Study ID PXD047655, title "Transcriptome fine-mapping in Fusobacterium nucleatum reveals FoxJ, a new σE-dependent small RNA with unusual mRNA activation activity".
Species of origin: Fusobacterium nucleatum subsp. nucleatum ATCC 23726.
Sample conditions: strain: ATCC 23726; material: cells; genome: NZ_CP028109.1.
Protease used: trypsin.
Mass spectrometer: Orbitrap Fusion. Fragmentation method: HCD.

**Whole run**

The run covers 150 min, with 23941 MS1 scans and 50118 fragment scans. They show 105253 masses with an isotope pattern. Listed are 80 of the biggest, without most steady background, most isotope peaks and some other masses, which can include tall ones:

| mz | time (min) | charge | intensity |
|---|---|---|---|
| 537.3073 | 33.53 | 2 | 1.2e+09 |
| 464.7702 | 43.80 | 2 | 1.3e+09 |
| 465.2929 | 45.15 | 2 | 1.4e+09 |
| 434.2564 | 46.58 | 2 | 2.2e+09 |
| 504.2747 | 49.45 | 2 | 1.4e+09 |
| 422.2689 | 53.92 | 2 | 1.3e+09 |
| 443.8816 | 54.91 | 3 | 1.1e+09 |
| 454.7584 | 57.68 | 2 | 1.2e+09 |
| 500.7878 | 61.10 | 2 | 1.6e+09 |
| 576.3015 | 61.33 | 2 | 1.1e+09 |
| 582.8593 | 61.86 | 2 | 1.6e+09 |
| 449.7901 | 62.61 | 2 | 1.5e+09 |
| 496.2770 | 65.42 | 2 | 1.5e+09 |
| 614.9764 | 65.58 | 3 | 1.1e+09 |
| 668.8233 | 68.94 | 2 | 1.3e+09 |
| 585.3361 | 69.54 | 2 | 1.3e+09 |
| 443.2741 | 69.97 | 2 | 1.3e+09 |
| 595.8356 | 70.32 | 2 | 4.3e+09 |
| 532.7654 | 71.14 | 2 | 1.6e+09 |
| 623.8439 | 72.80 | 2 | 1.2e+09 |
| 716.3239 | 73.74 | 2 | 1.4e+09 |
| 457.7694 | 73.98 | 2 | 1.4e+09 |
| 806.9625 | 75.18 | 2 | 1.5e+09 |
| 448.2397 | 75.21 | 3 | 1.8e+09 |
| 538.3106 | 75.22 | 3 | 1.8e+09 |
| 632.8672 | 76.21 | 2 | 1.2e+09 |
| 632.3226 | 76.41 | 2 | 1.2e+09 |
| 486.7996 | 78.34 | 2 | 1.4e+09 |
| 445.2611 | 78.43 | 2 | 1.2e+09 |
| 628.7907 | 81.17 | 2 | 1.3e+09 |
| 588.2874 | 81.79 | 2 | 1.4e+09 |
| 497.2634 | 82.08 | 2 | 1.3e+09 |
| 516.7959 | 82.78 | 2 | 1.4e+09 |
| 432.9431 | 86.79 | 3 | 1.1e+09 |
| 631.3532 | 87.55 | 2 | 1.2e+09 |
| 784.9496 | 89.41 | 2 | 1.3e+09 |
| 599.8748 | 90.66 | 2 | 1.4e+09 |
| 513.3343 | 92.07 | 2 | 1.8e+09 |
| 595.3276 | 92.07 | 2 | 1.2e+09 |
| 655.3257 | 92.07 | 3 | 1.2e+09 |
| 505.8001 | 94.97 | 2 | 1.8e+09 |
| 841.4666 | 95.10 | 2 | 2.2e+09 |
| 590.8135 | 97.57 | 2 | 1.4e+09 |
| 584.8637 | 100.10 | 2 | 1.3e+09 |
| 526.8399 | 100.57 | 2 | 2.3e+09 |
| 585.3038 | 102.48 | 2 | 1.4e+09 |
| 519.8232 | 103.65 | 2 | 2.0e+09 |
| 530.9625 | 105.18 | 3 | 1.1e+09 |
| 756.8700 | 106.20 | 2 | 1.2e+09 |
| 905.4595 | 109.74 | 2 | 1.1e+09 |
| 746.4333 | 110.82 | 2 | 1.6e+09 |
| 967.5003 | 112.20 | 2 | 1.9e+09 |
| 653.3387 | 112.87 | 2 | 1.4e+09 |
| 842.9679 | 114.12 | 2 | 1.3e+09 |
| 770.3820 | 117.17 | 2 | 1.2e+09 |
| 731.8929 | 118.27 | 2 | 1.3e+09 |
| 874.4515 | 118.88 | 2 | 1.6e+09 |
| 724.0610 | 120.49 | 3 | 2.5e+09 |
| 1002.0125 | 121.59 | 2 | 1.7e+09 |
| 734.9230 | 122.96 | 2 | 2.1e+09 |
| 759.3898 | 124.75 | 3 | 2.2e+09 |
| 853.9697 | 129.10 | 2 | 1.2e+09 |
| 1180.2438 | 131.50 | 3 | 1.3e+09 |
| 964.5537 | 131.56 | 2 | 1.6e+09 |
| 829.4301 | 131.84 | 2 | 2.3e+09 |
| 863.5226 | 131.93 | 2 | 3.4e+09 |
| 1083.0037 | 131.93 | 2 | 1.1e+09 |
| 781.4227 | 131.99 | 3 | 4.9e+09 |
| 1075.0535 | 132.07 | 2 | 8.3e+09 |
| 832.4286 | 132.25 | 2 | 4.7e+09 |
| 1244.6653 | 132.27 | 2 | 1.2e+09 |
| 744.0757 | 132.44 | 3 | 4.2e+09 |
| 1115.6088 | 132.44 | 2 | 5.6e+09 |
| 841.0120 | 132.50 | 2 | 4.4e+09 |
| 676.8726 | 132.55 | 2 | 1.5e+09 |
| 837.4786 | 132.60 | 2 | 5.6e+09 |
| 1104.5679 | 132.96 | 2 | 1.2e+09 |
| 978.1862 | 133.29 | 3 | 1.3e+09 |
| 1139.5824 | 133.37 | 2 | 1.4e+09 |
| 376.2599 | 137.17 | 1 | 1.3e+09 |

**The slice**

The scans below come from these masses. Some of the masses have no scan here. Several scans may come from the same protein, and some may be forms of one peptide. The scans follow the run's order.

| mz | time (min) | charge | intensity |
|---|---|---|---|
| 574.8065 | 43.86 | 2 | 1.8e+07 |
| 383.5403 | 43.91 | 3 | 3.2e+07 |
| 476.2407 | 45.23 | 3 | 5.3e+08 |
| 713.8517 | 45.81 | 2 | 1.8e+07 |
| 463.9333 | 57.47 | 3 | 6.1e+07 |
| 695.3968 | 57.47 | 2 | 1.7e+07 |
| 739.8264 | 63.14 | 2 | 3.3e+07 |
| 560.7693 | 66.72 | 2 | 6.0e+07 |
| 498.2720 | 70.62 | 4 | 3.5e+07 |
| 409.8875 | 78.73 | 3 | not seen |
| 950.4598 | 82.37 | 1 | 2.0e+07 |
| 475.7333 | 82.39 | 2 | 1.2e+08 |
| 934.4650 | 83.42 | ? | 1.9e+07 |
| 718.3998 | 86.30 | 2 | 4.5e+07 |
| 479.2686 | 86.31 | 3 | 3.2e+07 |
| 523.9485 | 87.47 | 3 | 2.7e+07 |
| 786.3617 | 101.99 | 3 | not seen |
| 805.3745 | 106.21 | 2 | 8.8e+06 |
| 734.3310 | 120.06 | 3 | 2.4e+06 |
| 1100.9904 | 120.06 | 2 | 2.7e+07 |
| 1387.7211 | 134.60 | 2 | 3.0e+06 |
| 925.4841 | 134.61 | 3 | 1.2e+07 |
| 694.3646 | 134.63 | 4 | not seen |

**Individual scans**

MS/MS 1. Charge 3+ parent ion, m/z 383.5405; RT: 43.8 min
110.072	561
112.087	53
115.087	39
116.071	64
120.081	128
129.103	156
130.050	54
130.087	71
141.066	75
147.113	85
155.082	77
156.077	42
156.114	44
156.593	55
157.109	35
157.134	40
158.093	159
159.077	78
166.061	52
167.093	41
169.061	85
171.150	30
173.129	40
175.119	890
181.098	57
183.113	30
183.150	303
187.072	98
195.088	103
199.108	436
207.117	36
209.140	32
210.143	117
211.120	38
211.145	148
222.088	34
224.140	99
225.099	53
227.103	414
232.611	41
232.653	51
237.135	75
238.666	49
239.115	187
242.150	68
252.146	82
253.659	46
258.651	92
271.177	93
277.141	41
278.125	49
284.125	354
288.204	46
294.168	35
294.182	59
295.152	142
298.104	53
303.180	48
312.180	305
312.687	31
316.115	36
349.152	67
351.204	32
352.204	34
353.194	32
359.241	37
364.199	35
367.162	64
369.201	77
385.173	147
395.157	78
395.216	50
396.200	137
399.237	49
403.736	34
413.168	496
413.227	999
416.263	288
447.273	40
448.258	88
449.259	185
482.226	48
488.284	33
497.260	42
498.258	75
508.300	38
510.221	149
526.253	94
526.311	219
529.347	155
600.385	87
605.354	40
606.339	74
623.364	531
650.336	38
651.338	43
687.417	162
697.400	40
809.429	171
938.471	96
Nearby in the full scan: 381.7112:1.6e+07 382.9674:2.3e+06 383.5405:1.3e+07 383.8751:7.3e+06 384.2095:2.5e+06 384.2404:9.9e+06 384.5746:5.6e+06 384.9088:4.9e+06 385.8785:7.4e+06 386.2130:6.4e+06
Peptide: LPEGEPITHR
Match confidence: firm, 99%
What each peak is:
H immonium: 110.072
R-NH3 immonium: 112.087
y2^2+: 156.593
y1-H2O: 157.109
y1-NH3: 158.093
int(EG-CO): 159.077
int(EG-H2O): 169.061
y1: 175.119
a2: 183.150
int(EG): 187.072
int(PE-CO): 199.108
y3^2+: 207.117
int(TH-CO): 211.120
b2: 211.145
int(PE): 227.103
int(TH): 239.115
int(PEG): 284.125
y2-H2O: 294.168
y2-NH3: 295.152
int(EGE-H2O): 298.104
y5-H2O^2+: 303.180
y2: 312.180
int(EGE): 316.115
y3-H2O: 395.216
y3-NH3: 396.200
int(PEGE): 413.168
y3: 413.227
a5: 498.258
y4-H2O: 508.300
int(PEGEP): 510.221
b5: 526.253
y4: 526.311
y5-H2O: 605.354
y5-NH3: 606.339
y5: 623.364
y7: 809.429
y8: 938.471
Likely co-fragmented peptide: KVVHSALGALR (3+, m/z 384.24): y2 288.204, y3 359.241, y4 416.263, y5 529.347, y6 600.385, y7 687.417

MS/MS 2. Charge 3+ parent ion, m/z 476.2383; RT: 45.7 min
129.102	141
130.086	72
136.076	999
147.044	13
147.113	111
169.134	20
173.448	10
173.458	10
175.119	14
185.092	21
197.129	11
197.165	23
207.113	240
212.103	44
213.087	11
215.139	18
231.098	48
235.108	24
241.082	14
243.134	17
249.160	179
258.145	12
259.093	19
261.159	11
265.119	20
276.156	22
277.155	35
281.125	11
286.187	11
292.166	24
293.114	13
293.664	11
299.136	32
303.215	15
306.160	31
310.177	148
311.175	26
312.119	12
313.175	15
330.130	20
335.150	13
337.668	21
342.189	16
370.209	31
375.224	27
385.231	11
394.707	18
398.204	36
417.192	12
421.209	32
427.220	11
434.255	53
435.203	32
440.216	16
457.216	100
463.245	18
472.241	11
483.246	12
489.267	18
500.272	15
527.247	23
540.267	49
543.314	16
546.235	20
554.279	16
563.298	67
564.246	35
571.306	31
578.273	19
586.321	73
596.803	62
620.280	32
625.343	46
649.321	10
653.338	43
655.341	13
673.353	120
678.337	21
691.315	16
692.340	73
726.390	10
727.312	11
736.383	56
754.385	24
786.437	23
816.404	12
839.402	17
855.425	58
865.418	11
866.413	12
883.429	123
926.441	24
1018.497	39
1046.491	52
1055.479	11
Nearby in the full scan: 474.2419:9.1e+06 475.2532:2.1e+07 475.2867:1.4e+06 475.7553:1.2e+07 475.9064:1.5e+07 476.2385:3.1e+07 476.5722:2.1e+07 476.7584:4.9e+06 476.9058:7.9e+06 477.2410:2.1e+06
Peptide: AYGQRDPVTEYK
Match confidence: firm, 99%
What each peak is:
y1-H2O: 129.102
y1-NH3: 130.086
Y immonium: 136.076
y1: 147.113
int(PV-CO): 169.134
int(DP-CO): 185.092
int(PV): 197.129
a2: 207.113
int(DP): 213.087
int(TE): 231.098
b2: 235.108
int(EY-CO): 265.119
y2-H2O: 292.166
int(EY): 293.114
y2: 310.177
int(GQR): 342.189
y10^3+: 398.204
y3-H2O: 421.209
int(PVTE): 427.220
int(GQRD): 457.216
y4: 540.267
y10^2+: 596.803
y11^2+: 678.337
b6: 691.315
y6: 736.383

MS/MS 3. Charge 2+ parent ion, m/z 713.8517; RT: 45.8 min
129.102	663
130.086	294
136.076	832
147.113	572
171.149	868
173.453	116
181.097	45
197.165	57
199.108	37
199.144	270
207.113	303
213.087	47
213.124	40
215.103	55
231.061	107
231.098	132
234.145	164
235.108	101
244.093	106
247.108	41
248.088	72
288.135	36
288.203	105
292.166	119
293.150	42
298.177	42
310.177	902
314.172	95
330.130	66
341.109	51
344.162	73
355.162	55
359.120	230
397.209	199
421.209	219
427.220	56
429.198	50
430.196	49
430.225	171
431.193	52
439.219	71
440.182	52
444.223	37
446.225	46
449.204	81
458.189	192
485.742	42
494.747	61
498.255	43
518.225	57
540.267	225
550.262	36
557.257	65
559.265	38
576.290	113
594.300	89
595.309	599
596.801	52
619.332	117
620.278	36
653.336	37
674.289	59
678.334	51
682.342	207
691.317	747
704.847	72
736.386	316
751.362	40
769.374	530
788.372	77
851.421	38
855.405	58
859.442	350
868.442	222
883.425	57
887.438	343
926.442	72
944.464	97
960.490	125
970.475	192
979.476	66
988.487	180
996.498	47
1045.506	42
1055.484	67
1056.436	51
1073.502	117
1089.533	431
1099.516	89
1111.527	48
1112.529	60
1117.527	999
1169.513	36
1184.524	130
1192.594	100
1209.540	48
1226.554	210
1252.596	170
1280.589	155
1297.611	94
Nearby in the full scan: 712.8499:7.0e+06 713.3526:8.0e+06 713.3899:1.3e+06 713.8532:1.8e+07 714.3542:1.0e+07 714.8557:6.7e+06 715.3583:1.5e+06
The same neutral mass as scan 2, at another charge and at about the same time. Shared peaks include scan 2's b2, b6, y1, y2, y4, y6, y10^2+ and y11^2+.
Peptide: AYGQRDPVTEYK
Match confidence: firm, 98%
What each peak is:
y1-H2O: 129.102
y1-NH3: 130.086
Y immonium: 136.076
y1: 147.113
a2: 207.113
int(DP): 213.087
int(TE): 231.098
b2: 235.108
y2-H2O: 292.166
y2-NH3: 293.150
int(PVT): 298.177
y2: 310.177
y3-H2O: 421.209
int(PVTE): 427.220
y3: 439.219
b8^2+: 444.223
b9-H2O^2+: 485.742
b9^2+: 494.747
y4: 540.267
b10-H2O^2+: 550.262
b10^2+: 559.265
b5: 576.290
y10^2+: 596.801
b6-NH3: 674.289
y11^2+: 678.334
b6: 691.317
precursor-H2O^2+: 704.847
y6: 736.386
b7: 788.372
y7: 851.421
a8: 859.442
b8: 887.438
a9: 960.490
b9-H2O: 970.475
b9: 988.487
a10: 1089.533
b10-H2O: 1099.516
b10: 1117.527
y10: 1192.594
a11: 1252.596
b11: 1280.589
Likely co-fragmented peptide: VVDDQVSSPTYSK (2+, m/z 712.85): b2 199.144, y2 234.145, b3 314.172, y3 397.209, b4 429.198, y4 498.255, b5 557.257, y5 595.309, y6 682.342, y7 769.374, y8 868.442, y9 996.498, y10 1111.527, y11 1226.554

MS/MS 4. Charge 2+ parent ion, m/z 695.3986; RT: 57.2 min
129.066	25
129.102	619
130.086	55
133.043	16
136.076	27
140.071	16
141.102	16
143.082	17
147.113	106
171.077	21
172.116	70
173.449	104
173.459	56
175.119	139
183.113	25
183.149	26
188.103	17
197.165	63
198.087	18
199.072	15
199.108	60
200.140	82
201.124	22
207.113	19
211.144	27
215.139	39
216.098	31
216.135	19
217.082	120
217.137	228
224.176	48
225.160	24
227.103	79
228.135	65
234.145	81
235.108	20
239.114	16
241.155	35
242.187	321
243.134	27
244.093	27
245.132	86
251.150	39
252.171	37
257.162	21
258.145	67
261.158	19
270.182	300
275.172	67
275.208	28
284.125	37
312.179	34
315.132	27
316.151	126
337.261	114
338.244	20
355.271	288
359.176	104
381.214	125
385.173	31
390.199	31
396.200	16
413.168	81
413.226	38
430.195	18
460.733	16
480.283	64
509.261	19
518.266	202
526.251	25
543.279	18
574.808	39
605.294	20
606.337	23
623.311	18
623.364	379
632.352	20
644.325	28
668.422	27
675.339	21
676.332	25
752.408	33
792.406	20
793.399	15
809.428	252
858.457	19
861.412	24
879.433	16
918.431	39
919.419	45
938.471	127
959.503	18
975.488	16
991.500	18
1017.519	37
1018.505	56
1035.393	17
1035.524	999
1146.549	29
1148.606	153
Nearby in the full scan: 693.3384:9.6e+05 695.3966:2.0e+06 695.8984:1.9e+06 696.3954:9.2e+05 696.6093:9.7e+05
Relative to scan 1, this peptide measures about 241.18 Da heavier. The peaks in common include that scan's y1, y2, y3, y5, y7 and y8.
Peptide: LKLPEGEPITHR
Match confidence: firm, 99%
What each peak is:
y1: 175.119
int(LP-CO): 183.149
int(PE-CO): 199.108
int(LP): 211.144
int(IT): 215.139
b2-H2O: 224.176
b2-NH3: 225.160
int(PE): 227.103
int(TH): 239.114
b2: 242.187
int(PEG): 284.125
y2: 312.179
b3-H2O: 337.261
b3-NH3: 338.244
b3: 355.271
y3-NH3: 396.200
int(PEGE): 413.168
y3: 413.226
y8-H2O^2+: 460.733
b9-H2O^2+: 480.283
y9-H2O^2+: 509.261
y9^2+: 518.266
y10^2+: 574.808
y5-NH3: 606.337
y5: 623.364
y6: 752.408
y7-NH3: 792.406
y7: 809.428
y8: 938.471
y9-H2O: 1017.519
y9-NH3: 1018.505
y9: 1035.524
y10: 1148.606

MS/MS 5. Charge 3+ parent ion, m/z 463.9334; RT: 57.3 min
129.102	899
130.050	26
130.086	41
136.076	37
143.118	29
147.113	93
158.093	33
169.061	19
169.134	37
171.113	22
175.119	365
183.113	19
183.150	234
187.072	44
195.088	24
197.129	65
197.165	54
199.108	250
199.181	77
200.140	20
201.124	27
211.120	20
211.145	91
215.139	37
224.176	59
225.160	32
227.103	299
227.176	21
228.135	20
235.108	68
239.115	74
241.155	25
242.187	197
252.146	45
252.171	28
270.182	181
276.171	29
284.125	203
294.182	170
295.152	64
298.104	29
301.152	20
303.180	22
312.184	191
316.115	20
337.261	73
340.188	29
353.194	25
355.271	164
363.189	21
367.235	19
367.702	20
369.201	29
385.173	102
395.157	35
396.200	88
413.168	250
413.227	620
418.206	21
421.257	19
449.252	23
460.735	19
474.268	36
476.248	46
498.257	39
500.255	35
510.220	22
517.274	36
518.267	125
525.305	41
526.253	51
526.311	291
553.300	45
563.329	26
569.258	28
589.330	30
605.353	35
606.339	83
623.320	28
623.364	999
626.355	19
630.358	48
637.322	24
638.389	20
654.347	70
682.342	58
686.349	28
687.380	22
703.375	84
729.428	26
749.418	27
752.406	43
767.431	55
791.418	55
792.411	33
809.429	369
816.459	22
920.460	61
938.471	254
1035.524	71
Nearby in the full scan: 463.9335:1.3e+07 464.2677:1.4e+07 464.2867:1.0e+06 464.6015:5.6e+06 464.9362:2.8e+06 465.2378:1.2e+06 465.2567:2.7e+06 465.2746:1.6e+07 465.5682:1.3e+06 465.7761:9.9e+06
Same neutral mass as scan 4, in a different charge state and at about the same time. Recurring here: that scan's y1, y3, y5, y6, y7, y8, y9 and y9^2+.
Peptide: LKLPEGEPITHR
Match confidence: firm, 98%
What each peak is:
y1-NH3: 158.093
int(EG-H2O): 169.061
b3-H2O^2+: 169.134
y1: 175.119
int(LP-CO): 183.150
int(EG): 187.072
int(IT-H2O): 197.129
int(PE-CO): 199.108
int(TH-CO): 211.120
int(LP): 211.145
int(IT): 215.139
b2-H2O: 224.176
b2-NH3: 225.160
int(PE): 227.103
int(TH): 239.115
b2: 242.187
int(PEG): 284.125
y2-NH3: 295.152
int(EGE-H2O): 298.104
y5-H2O^2+: 303.180
int(EGE): 316.115
b3-H2O: 337.261
int(LPE): 340.188
b3: 355.271
y6-H2O^2+: 367.702
y3-NH3: 396.200
int(PEGE): 413.168
y3: 413.227
int(PITH): 449.252
y8-H2O^2+: 460.735
int(PEGEP): 510.220
y9^2+: 518.267
y4: 526.311
y5-H2O: 605.353
y5-NH3: 606.339
y5: 623.364
b6: 638.389
b7-H2O: 749.418
y6: 752.406
b7: 767.431
y7-H2O: 791.418
y7: 809.429
y8-H2O: 920.460
y8: 938.471
y9: 1035.524

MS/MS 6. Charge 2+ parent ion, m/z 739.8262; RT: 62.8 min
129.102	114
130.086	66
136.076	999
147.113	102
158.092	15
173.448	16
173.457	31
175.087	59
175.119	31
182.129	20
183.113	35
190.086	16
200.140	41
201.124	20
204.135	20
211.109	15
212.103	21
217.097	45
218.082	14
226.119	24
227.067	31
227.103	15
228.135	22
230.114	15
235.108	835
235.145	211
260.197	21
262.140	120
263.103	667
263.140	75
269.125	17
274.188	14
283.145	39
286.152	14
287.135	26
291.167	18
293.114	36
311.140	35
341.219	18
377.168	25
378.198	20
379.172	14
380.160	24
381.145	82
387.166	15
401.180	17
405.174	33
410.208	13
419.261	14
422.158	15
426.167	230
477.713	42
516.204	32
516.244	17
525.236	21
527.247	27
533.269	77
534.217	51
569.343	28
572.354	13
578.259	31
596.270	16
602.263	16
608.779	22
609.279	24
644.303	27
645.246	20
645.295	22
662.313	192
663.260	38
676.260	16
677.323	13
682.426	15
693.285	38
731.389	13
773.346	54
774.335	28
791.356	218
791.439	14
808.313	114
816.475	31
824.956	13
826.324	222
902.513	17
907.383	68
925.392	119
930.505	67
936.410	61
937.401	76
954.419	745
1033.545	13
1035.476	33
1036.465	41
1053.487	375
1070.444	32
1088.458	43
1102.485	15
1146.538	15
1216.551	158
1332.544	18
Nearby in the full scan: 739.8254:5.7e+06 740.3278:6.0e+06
Peptide: DFYVYEERDDK
Match confidence: firm, 99%
What each peak is:
y1-H2O: 129.102
y1-NH3: 130.086
Y immonium: 136.076
y1: 147.113
a2: 235.108
int(YV-CO): 235.145
y2: 262.140
b2: 263.103
int(YV): 263.140
int(FY-CO): 283.145
int(ER): 286.152
int(YE): 293.114
int(FY): 311.140
y3: 377.168
int(RDD): 387.166
int(ERD): 401.180
int(FYV): 410.208
int(YEE): 422.158
b3: 426.167
y7^2+: 477.713
int(ERDD): 516.204
y4-NH3: 516.244
b4: 525.236
y8^2+: 527.247
y4: 533.269
int(YEER): 578.259
y9^2+: 608.779
y9^2+ M+1: 609.279
y5-H2O: 644.303
y5: 662.313
y6-H2O: 773.346
y6-NH3: 774.335
y6: 791.356
y7-H2O: 936.410
y7: 954.419
y8-H2O: 1035.476
y8-NH3: 1036.465
y8: 1053.487
b8: 1102.485
y9: 1216.551
b10: 1332.544

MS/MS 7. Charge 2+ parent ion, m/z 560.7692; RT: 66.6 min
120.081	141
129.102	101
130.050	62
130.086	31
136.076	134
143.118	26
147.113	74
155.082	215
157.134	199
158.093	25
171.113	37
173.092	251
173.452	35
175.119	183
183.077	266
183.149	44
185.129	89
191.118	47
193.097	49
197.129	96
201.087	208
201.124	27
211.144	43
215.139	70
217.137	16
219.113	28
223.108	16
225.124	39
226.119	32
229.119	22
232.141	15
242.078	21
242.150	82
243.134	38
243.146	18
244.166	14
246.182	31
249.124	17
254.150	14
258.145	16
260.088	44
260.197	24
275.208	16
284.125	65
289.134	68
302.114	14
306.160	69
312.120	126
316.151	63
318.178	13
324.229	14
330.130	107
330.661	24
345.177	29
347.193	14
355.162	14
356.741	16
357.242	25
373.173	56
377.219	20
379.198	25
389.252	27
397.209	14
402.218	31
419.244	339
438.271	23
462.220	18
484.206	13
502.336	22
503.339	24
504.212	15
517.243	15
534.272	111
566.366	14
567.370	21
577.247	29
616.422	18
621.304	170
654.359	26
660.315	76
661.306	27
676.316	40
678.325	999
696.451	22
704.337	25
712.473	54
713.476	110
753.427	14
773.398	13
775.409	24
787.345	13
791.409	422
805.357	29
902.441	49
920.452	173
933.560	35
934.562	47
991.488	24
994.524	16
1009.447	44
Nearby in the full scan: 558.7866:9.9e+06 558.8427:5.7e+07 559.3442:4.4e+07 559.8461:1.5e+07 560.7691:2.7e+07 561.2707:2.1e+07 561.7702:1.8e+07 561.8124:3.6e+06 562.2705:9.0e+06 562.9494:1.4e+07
Peptide: EAELGSDLMR
Match confidence: firm, 99%
What each peak is:
int(LG-CO): 143.118
y1-NH3: 158.093
int(LG): 171.113
a2: 173.092
y1: 175.119
b2-H2O: 183.077
b2: 201.087
int(DL-CO): 201.124
int(EL-CO): 215.139
int(EL-H2O): 225.124
int(DL): 229.119
int(GSD-H2O): 242.078
int(EL): 243.134
int(LGS): 258.145
int(GSD): 260.088
y2-NH3: 289.134
y2: 306.160
b3-H2O: 312.120
int(SDL): 316.151
b3: 330.130
y6-H2O^2+: 330.661
int(LGSD): 373.173
y3-NH3: 402.218
y3: 419.244
y4-NH3: 517.243
y4: 534.272
y5: 621.304
y6-H2O: 660.315
y6: 678.325
y7-H2O: 773.398
y7: 791.409
y8-H2O: 902.441
y8: 920.452
y9: 991.488

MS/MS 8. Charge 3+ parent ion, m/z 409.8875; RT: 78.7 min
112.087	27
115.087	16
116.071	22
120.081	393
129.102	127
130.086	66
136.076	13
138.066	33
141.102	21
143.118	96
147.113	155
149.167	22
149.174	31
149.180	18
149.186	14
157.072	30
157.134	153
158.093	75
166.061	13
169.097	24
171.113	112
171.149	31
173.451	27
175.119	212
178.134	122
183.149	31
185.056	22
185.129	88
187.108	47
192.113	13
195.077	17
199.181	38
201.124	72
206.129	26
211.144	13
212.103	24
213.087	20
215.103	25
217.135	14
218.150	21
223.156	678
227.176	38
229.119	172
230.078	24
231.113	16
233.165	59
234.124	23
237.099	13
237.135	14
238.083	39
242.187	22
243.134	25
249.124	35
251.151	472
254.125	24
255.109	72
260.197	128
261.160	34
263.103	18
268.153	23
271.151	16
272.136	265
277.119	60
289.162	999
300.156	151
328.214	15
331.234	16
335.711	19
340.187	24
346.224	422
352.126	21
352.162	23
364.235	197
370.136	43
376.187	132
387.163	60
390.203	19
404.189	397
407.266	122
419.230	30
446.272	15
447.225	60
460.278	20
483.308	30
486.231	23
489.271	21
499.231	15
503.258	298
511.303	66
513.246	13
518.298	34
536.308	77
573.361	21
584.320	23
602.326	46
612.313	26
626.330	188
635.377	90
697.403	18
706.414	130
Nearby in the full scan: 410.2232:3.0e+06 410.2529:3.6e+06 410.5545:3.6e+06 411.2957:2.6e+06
Peptide: HILFDVVDNR
Match confidence: firm, 99%
What each peak is:
R-NH3 immonium: 112.087
F immonium: 120.081
y1-NH3: 158.093
y1: 175.119
int(DV-CO): 187.108
int(IL-CO): 199.181
int(DV): 215.103
a2: 223.156
int(IL): 227.176
int(DN): 230.078
int(LF-CO): 233.165
b2: 251.151
int(LF): 261.160
int(FD): 263.103
y2-H2O: 271.151
y2-NH3: 272.136
y2: 289.162
b3-H2O: 346.224
b3: 364.235
int(LFD): 376.187
y3-NH3: 387.163
y3: 404.189
a4: 483.308
y4-NH3: 486.231
int(ILFD): 489.271
y4: 503.258
b4: 511.303
y5-H2O: 584.320
y5: 602.326
b5: 626.330
Likely co-fragmented peptide: IAVEFLK (2+, m/z 410.25): y1 147.113, b2 185.129, y2 260.197, y3 407.266, y4 536.308, y5 635.377, y6 706.414

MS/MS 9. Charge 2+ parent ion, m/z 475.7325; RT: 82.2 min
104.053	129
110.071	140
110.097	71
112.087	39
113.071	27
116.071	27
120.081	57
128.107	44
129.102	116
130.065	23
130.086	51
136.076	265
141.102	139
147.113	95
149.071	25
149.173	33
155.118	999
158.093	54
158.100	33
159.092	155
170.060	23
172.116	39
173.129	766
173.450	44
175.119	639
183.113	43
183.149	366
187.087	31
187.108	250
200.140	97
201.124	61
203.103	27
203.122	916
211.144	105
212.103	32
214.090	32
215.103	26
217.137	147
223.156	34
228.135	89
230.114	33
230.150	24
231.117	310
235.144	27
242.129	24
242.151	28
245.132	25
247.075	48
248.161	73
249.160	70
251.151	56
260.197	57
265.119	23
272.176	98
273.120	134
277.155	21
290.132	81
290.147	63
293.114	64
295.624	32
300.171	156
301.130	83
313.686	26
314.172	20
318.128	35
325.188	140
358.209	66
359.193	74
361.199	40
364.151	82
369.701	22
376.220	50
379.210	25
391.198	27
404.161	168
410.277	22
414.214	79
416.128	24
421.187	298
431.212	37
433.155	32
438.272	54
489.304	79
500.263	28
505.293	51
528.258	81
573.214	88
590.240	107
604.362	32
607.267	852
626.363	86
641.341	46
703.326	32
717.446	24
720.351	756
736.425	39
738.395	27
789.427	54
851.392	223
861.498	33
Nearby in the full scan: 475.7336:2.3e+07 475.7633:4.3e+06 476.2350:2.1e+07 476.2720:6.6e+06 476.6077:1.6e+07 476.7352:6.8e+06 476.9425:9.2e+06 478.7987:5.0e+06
Peptide: VMIWMDR
Match confidence: firm, 99%
What each peak is:
M immonium: 104.053
R-NH3 immonium: 112.087
y1-NH3: 158.093
W immonium: 159.092
y1: 175.119
a2: 203.122
int(MI-CO): 217.137
b2: 231.117
int(MI): 245.132
int(MD): 247.075
int(IW-CO): 272.176
y2-NH3: 273.120
int(WM-CO): 290.132
y2: 290.147
y4-NH3^2+: 295.624
int(IW): 300.171
int(WM): 318.128
y3-NH3: 404.161
y3: 421.187
int(MIW): 431.212
int(WMD): 433.155
y4-NH3: 590.240
y4: 607.267
y5-NH3: 703.326
y5: 720.351
y6: 851.392
Likely co-fragmented peptide: SLPINLYHIQTK (3+, m/z 476.27): y1 147.113, b2 201.124, y2 248.161, y3 376.220, y4 489.304, y5 626.363, y6 789.427

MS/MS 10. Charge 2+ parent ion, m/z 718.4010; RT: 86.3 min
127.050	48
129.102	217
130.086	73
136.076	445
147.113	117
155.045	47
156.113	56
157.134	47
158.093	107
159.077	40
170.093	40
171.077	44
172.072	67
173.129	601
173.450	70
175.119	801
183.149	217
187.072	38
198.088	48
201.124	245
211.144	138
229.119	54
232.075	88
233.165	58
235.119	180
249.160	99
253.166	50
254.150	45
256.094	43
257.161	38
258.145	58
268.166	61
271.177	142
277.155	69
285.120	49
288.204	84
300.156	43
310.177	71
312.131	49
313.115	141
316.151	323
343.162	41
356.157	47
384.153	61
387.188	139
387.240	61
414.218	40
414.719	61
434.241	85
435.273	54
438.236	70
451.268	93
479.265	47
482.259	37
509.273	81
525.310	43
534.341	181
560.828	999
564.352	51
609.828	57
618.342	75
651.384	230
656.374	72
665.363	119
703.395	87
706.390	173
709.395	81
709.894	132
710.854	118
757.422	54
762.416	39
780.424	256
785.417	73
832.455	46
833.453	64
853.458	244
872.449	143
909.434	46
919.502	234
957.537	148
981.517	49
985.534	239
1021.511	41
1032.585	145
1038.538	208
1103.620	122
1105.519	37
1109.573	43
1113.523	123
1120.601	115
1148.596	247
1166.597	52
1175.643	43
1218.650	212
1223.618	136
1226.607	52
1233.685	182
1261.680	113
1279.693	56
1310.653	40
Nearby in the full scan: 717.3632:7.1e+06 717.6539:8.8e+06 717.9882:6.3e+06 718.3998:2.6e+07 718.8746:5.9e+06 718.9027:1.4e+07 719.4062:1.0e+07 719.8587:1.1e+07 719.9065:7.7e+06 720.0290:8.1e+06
Peptide: SLDALRESIYLR
Match confidence: firm, 99%
What each peak is:
Y immonium: 136.076
y1-NH3: 158.093
int(DA-CO): 159.077
a2: 173.129
y1: 175.119
int(DA): 187.072
b2: 201.124
int(LD): 229.119
int(IY-CO): 249.160
y2-NH3: 271.177
int(IY): 277.155
y2: 288.204
int(LDA): 300.156
b3: 316.151
b4: 387.188
y3-NH3: 434.241
y3: 451.268
b5-H2O: 482.259
y8^2+: 525.310
y9^2+: 560.828
y4: 564.352
y10-NH3^2+: 609.828
y10^2+: 618.342
y5: 651.384
b6: 656.374
precursor-H2O^2+: 709.395
precursor-NH3^2+: 709.894
a7: 757.422
y6-H2O: 762.416
y6: 780.424
b7: 785.417
b8: 872.449
y7-NH3: 919.502
a9: 957.537
b9: 985.534
y8-NH3: 1032.585
y9-NH3: 1103.620
a10: 1120.601
b10: 1148.596
y10-NH3: 1218.650
a11: 1233.685
b11: 1261.680

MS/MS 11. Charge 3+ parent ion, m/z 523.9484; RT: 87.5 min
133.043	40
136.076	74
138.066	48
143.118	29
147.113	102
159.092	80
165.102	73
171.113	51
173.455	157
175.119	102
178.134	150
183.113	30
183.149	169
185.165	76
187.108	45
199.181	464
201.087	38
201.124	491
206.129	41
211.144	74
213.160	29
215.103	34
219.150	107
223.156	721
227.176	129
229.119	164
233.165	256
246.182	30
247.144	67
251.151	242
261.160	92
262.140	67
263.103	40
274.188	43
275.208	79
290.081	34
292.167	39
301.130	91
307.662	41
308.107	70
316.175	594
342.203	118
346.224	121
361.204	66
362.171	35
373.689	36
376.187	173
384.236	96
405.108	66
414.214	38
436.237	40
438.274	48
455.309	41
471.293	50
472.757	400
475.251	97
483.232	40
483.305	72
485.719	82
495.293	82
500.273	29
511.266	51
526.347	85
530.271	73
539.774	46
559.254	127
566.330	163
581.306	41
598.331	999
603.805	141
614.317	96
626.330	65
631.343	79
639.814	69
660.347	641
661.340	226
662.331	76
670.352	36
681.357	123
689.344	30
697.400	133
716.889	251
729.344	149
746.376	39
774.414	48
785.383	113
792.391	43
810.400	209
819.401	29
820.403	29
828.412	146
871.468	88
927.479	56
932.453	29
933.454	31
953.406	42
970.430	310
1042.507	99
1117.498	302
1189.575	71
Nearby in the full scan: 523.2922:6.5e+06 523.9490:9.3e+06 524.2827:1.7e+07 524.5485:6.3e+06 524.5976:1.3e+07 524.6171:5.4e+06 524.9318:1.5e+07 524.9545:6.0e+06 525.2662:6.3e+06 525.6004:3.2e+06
Relative to scan 8, this peptide measures about 342.18 Da heavier. The peaks in common include scan 8's b2, b5 and y1. Moved by the same mass: scan 8's y2 to 631.343 (y4 here), y3 to 746.376 (y5 here).
Peptide: HILFDVVDNRWR
Match confidence: firm, 99%
What each peak is:
W immonium: 159.092
y1: 175.119
a2: 223.156
b2: 251.151
y4-NH3^2+: 307.662
y4^2+: 316.175
b3-H2O: 346.224
int(FDV): 362.171
y5^2+: 373.689
int(LFD): 376.187
y6-H2O^2+: 414.214
y7^2+: 472.757
y3-NH3: 500.273
y8^2+: 530.271
a5: 598.331
y9^2+: 603.805
y4-NH3: 614.317
b5: 626.330
y4: 631.343
y10^2+: 660.347
y11^2+: 716.889
y5-NH3: 729.344
y5: 746.376
y6-NH3: 828.412
y7-NH3: 927.479
y8-NH3: 1042.507
y9-NH3: 1189.575
Likely co-fragmented peptide: LLDIFC(cam)EDAGYKK (3+, m/z 524.60): y1 147.113, b2 227.176, y2 275.208, b3 342.203, y3 438.274, y4 495.293, y5 566.330, y6 681.357, y7 810.400, y8 970.430, y9 1117.498

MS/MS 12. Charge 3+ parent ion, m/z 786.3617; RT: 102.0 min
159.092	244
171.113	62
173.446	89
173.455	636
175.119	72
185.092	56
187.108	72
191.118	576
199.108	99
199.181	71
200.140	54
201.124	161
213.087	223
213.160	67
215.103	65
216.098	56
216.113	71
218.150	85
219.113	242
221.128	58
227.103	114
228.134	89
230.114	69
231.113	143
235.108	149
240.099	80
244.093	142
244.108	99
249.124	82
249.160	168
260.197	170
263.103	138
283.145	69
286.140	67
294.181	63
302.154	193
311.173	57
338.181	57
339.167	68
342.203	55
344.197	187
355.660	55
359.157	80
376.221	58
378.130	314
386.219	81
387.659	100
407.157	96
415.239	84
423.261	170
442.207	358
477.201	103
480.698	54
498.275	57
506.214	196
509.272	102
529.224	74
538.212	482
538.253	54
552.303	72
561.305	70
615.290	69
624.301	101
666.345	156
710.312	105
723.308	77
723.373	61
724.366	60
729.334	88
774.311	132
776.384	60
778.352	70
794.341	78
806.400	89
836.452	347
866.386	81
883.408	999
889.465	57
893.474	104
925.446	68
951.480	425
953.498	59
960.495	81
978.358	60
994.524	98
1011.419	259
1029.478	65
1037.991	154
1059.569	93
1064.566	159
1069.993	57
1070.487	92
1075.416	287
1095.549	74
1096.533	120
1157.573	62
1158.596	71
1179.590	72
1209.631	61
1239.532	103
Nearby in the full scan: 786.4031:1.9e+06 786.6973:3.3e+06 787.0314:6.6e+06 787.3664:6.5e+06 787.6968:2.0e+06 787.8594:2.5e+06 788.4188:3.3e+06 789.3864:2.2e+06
Peptide: FAPEM(ox)REDWDIDGLNEYLK
Match confidence: firm, 98%
What each peak is:
W immonium: 159.092
a2: 191.118
b2: 219.113
y2: 260.197
int(IDG): 286.140
int(NEY): 407.157
y3: 423.261
y4: 552.303
y5: 666.345
int(PEM(ox)RED): 774.311
y7: 836.452
y8: 951.480
y17-CH4SO^2+: 1037.991
y9: 1064.566
y17^2+: 1069.993
y17^2+ M+1: 1070.487
y10: 1179.590

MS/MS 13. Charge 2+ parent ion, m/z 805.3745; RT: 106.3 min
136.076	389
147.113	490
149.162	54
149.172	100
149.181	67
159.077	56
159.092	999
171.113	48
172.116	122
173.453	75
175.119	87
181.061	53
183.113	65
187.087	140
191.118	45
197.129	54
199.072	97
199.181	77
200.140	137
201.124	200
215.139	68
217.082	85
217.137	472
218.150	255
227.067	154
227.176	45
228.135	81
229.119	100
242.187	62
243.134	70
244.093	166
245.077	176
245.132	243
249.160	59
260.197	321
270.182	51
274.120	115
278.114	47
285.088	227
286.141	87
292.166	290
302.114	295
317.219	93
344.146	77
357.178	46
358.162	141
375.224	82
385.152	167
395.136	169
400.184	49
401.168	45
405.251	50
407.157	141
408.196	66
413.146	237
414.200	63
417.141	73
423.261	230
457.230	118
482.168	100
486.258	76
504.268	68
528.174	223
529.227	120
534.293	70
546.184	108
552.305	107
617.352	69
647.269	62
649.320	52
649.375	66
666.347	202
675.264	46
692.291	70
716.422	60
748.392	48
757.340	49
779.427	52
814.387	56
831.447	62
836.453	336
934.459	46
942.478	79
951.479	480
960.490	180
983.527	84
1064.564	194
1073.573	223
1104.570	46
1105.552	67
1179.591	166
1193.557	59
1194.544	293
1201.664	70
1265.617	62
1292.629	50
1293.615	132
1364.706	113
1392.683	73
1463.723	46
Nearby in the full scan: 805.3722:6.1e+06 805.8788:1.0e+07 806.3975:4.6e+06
Relative to scan 12, this peptide measures about 747.33 Da lighter. Recurring here: scan 12's y2, y3, y4, y5, y7, y8, y9 and y10.
Peptide: EDWDIDGLNEYLK
Match confidence: firm, 99%
What each peak is:
Y immonium: 136.076
y1: 147.113
W immonium: 159.092
a2: 217.082
b2-H2O: 227.067
y2-H2O: 242.187
b2: 245.077
y2: 260.197
int(IDG): 286.141
int(DID): 344.146
int(LNE): 357.178
int(DGLN): 400.184
int(DIDG): 401.168
y3-H2O: 405.251
int(NEY): 407.157
b3-H2O: 413.146
int(GLNE): 414.200
int(DWD): 417.141
y3: 423.261
b4-H2O: 528.174
y4-H2O: 534.293
b4: 546.184
y4: 552.305
y5-NH3: 649.320
y5: 666.347
y6: 779.427
y7: 836.453
y8-NH3: 934.459
y8: 951.479
y9: 1064.564
y10: 1179.591
Likely co-fragmented peptide: MIYKIEDVLEDIK (2+, m/z 804.93): b2 245.132, y3 375.224, b3 408.196, y4 504.268, y5 617.352, b5 649.375, y6 716.422, y7 831.447, y8 960.490, y9 1073.573, y10 1201.664

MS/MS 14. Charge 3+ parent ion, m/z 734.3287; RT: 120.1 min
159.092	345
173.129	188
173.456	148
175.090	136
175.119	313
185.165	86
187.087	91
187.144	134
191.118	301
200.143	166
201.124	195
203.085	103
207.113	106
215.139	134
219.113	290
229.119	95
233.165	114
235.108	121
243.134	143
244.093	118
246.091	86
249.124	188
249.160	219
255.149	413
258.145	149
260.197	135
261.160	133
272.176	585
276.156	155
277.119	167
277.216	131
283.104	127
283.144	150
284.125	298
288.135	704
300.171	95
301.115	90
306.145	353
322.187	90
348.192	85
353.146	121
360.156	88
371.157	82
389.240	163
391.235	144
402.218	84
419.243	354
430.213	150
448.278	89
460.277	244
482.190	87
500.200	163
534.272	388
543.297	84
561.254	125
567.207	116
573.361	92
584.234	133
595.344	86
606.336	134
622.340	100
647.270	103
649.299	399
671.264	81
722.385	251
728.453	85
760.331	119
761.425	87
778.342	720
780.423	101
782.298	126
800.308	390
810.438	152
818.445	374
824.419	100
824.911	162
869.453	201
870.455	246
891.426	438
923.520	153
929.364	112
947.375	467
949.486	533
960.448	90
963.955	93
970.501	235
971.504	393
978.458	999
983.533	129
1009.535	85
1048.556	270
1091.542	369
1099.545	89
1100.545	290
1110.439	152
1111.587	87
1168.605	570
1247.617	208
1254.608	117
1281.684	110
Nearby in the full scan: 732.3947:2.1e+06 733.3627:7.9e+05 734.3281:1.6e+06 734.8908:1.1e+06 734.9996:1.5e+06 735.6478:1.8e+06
Peptide: QGDPGESEFYLSLEDDLMR
Match confidence: firm, 99%
What each peak is:
y1: 175.119
b3-H2O: 283.104
int(PGE): 284.125
b3: 301.115
int(DLM): 360.156
int(PGES): 371.157
y3-NH3: 402.218
y3: 419.243
int(PGESE): 500.200
y4: 534.272
b6-NH3: 567.207
b6: 584.234
int(PGESEF): 647.270
y5: 649.299
b7: 671.264
y6-H2O: 760.331
y6: 778.342
b8-H2O: 782.298
b8: 800.308
y7: 891.426
b9-H2O: 929.364
b9: 947.375
y8-H2O: 960.448
y8: 978.458
y9: 1091.542
b10: 1110.439
y10: 1254.608
Likely co-fragmented peptide: WLGGMLTNFSTIK (2+, m/z 734.39): y2 260.197, b2 300.171, y4 448.278, y5 595.344, y7 810.438, y8 923.520, y10 1111.587, y11 1168.605, y12 1281.684

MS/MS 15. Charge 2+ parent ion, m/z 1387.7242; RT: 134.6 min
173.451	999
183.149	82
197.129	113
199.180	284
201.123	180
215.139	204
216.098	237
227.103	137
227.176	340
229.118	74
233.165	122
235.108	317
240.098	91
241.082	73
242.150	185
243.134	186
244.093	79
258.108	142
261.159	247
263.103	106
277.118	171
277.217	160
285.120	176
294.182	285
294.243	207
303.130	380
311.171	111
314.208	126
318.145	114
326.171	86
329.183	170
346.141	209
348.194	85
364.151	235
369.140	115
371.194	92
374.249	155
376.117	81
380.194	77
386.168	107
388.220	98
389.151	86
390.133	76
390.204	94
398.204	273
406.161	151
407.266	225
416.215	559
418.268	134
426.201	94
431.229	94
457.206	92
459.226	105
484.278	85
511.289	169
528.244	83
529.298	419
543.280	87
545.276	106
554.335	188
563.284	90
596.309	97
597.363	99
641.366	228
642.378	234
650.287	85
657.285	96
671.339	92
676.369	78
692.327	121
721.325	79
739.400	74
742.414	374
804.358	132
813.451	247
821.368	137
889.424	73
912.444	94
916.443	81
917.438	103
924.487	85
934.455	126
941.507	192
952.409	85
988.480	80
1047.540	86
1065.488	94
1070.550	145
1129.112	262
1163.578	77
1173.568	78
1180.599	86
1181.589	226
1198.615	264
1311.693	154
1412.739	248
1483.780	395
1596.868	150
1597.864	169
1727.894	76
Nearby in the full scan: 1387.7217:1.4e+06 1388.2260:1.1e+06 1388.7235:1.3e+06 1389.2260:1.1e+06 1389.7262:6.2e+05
Peptide: LISSQIFEEMIATIQEQATSFLFK
Match confidence: firm, 99%
What each peak is:
a2: 199.180
b2: 227.176
int(SSQ-H2O): 285.120
y2: 294.182
int(SSQ): 303.130
int(SQI-H2O): 311.171
b3: 314.208
int(SQI): 329.183
int(SFL): 348.194
int(IQE): 371.194
int(QEQ): 386.168
int(EEM): 390.133
int(IFE): 390.204
int(FEE): 406.161
y3: 407.266
int(ISSQ): 416.215
int(QEQA): 457.206
b5-H2O: 511.289
b5: 529.298
y4: 554.335
y5: 641.366
b6: 642.378
y6: 742.414
y7: 813.451
y8-NH3: 924.487
y8: 941.507
b9: 1047.540
y9: 1070.550
y10-H2O: 1180.599
y10-NH3: 1181.589
y10: 1198.615
y11: 1311.693
y12: 1412.739
y13: 1483.780
y14: 1596.868
y14 M+1: 1597.864
y15: 1727.894

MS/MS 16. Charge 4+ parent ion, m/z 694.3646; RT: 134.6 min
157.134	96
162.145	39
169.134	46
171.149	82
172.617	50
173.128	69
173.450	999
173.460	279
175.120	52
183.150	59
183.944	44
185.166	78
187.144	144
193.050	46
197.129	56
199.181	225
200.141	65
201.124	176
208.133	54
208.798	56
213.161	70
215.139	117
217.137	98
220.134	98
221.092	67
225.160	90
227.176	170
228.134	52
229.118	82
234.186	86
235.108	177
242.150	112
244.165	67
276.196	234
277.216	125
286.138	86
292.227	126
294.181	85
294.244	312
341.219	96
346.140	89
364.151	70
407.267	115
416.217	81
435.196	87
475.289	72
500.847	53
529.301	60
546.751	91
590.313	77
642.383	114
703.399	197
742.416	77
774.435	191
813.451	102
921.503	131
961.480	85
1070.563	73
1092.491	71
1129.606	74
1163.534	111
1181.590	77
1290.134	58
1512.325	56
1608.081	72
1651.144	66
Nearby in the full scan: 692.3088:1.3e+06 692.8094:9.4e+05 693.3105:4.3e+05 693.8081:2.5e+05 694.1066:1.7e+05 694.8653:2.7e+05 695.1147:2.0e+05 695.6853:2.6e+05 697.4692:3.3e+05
Same neutral mass as scan 15, at another charge and at about the same time. Shared peaks include scan 15's b2, b5, b6, y2, y3, y6, y7 and y9.
Peptide: LISSQIFEEMIATIQEQATSFLFK
Match confidence: good, 90%
What each peak is:
a2: 199.181
b2: 227.176
y2: 294.181
y3: 407.267
b5: 529.301
b6: 642.383
y6: 742.416
y7: 813.451
y9: 1070.563
y10-NH3: 1181.590

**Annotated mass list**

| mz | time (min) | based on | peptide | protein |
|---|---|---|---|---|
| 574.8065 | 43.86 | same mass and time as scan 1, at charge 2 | LPEGEPITHR | secA |
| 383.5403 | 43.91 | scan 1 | LPEGEPITHR | secA |
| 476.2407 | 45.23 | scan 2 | AYGQRDPVTEYK | secA |
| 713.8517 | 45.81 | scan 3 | AYGQRDPVTEYK | secA |
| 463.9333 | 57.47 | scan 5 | LKLPEGEPITHR | secA |
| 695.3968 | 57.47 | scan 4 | LKLPEGEPITHR | secA |
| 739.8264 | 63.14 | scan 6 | DFYVYEERDDK | secA |
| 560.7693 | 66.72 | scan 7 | EAELGSDLMR | secA |
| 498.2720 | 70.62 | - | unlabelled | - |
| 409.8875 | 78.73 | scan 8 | HILFDVVDNR | secA |
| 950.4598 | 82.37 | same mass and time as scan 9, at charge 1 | VMIWMDR | secA |
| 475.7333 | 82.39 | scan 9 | VMIWMDR | secA |
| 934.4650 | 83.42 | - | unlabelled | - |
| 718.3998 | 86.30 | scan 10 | SLDALRESIYLR | secA |
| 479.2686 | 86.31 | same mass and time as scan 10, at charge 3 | SLDALRESIYLR | secA |
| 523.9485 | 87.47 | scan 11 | HILFDVVDNRWR | secA |
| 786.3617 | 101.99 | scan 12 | FAPEM(ox)REDWDIDGLNEYLK | secA |
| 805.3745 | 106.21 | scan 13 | EDWDIDGLNEYLK | secA |
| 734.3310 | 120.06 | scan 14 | QGDPGESEFYLSLEDDLMR | secA |
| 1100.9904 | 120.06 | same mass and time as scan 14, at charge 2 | QGDPGESEFYLSLEDDLMR | secA |
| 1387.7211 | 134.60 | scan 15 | LISSQIFEEMIATIQEQATSFLFK | secA |
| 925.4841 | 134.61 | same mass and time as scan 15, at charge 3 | LISSQIFEEMIATIQEQATSFLFK | secA |
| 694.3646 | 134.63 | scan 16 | LISSQIFEEMIATIQEQATSFLFK | secA |

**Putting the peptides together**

- Scans 1, 2, 3, 4, 5, 6, 7, 8, 9, 10, 11, 12, 13, 14, 15 and 16: 13 peptides of Protein translocase subunit SecA (secA, Q8RI93). These scans cover residues 588-606, 613-631, 702-731, 757-766, 771-782 and 787-834 of its 869 residues.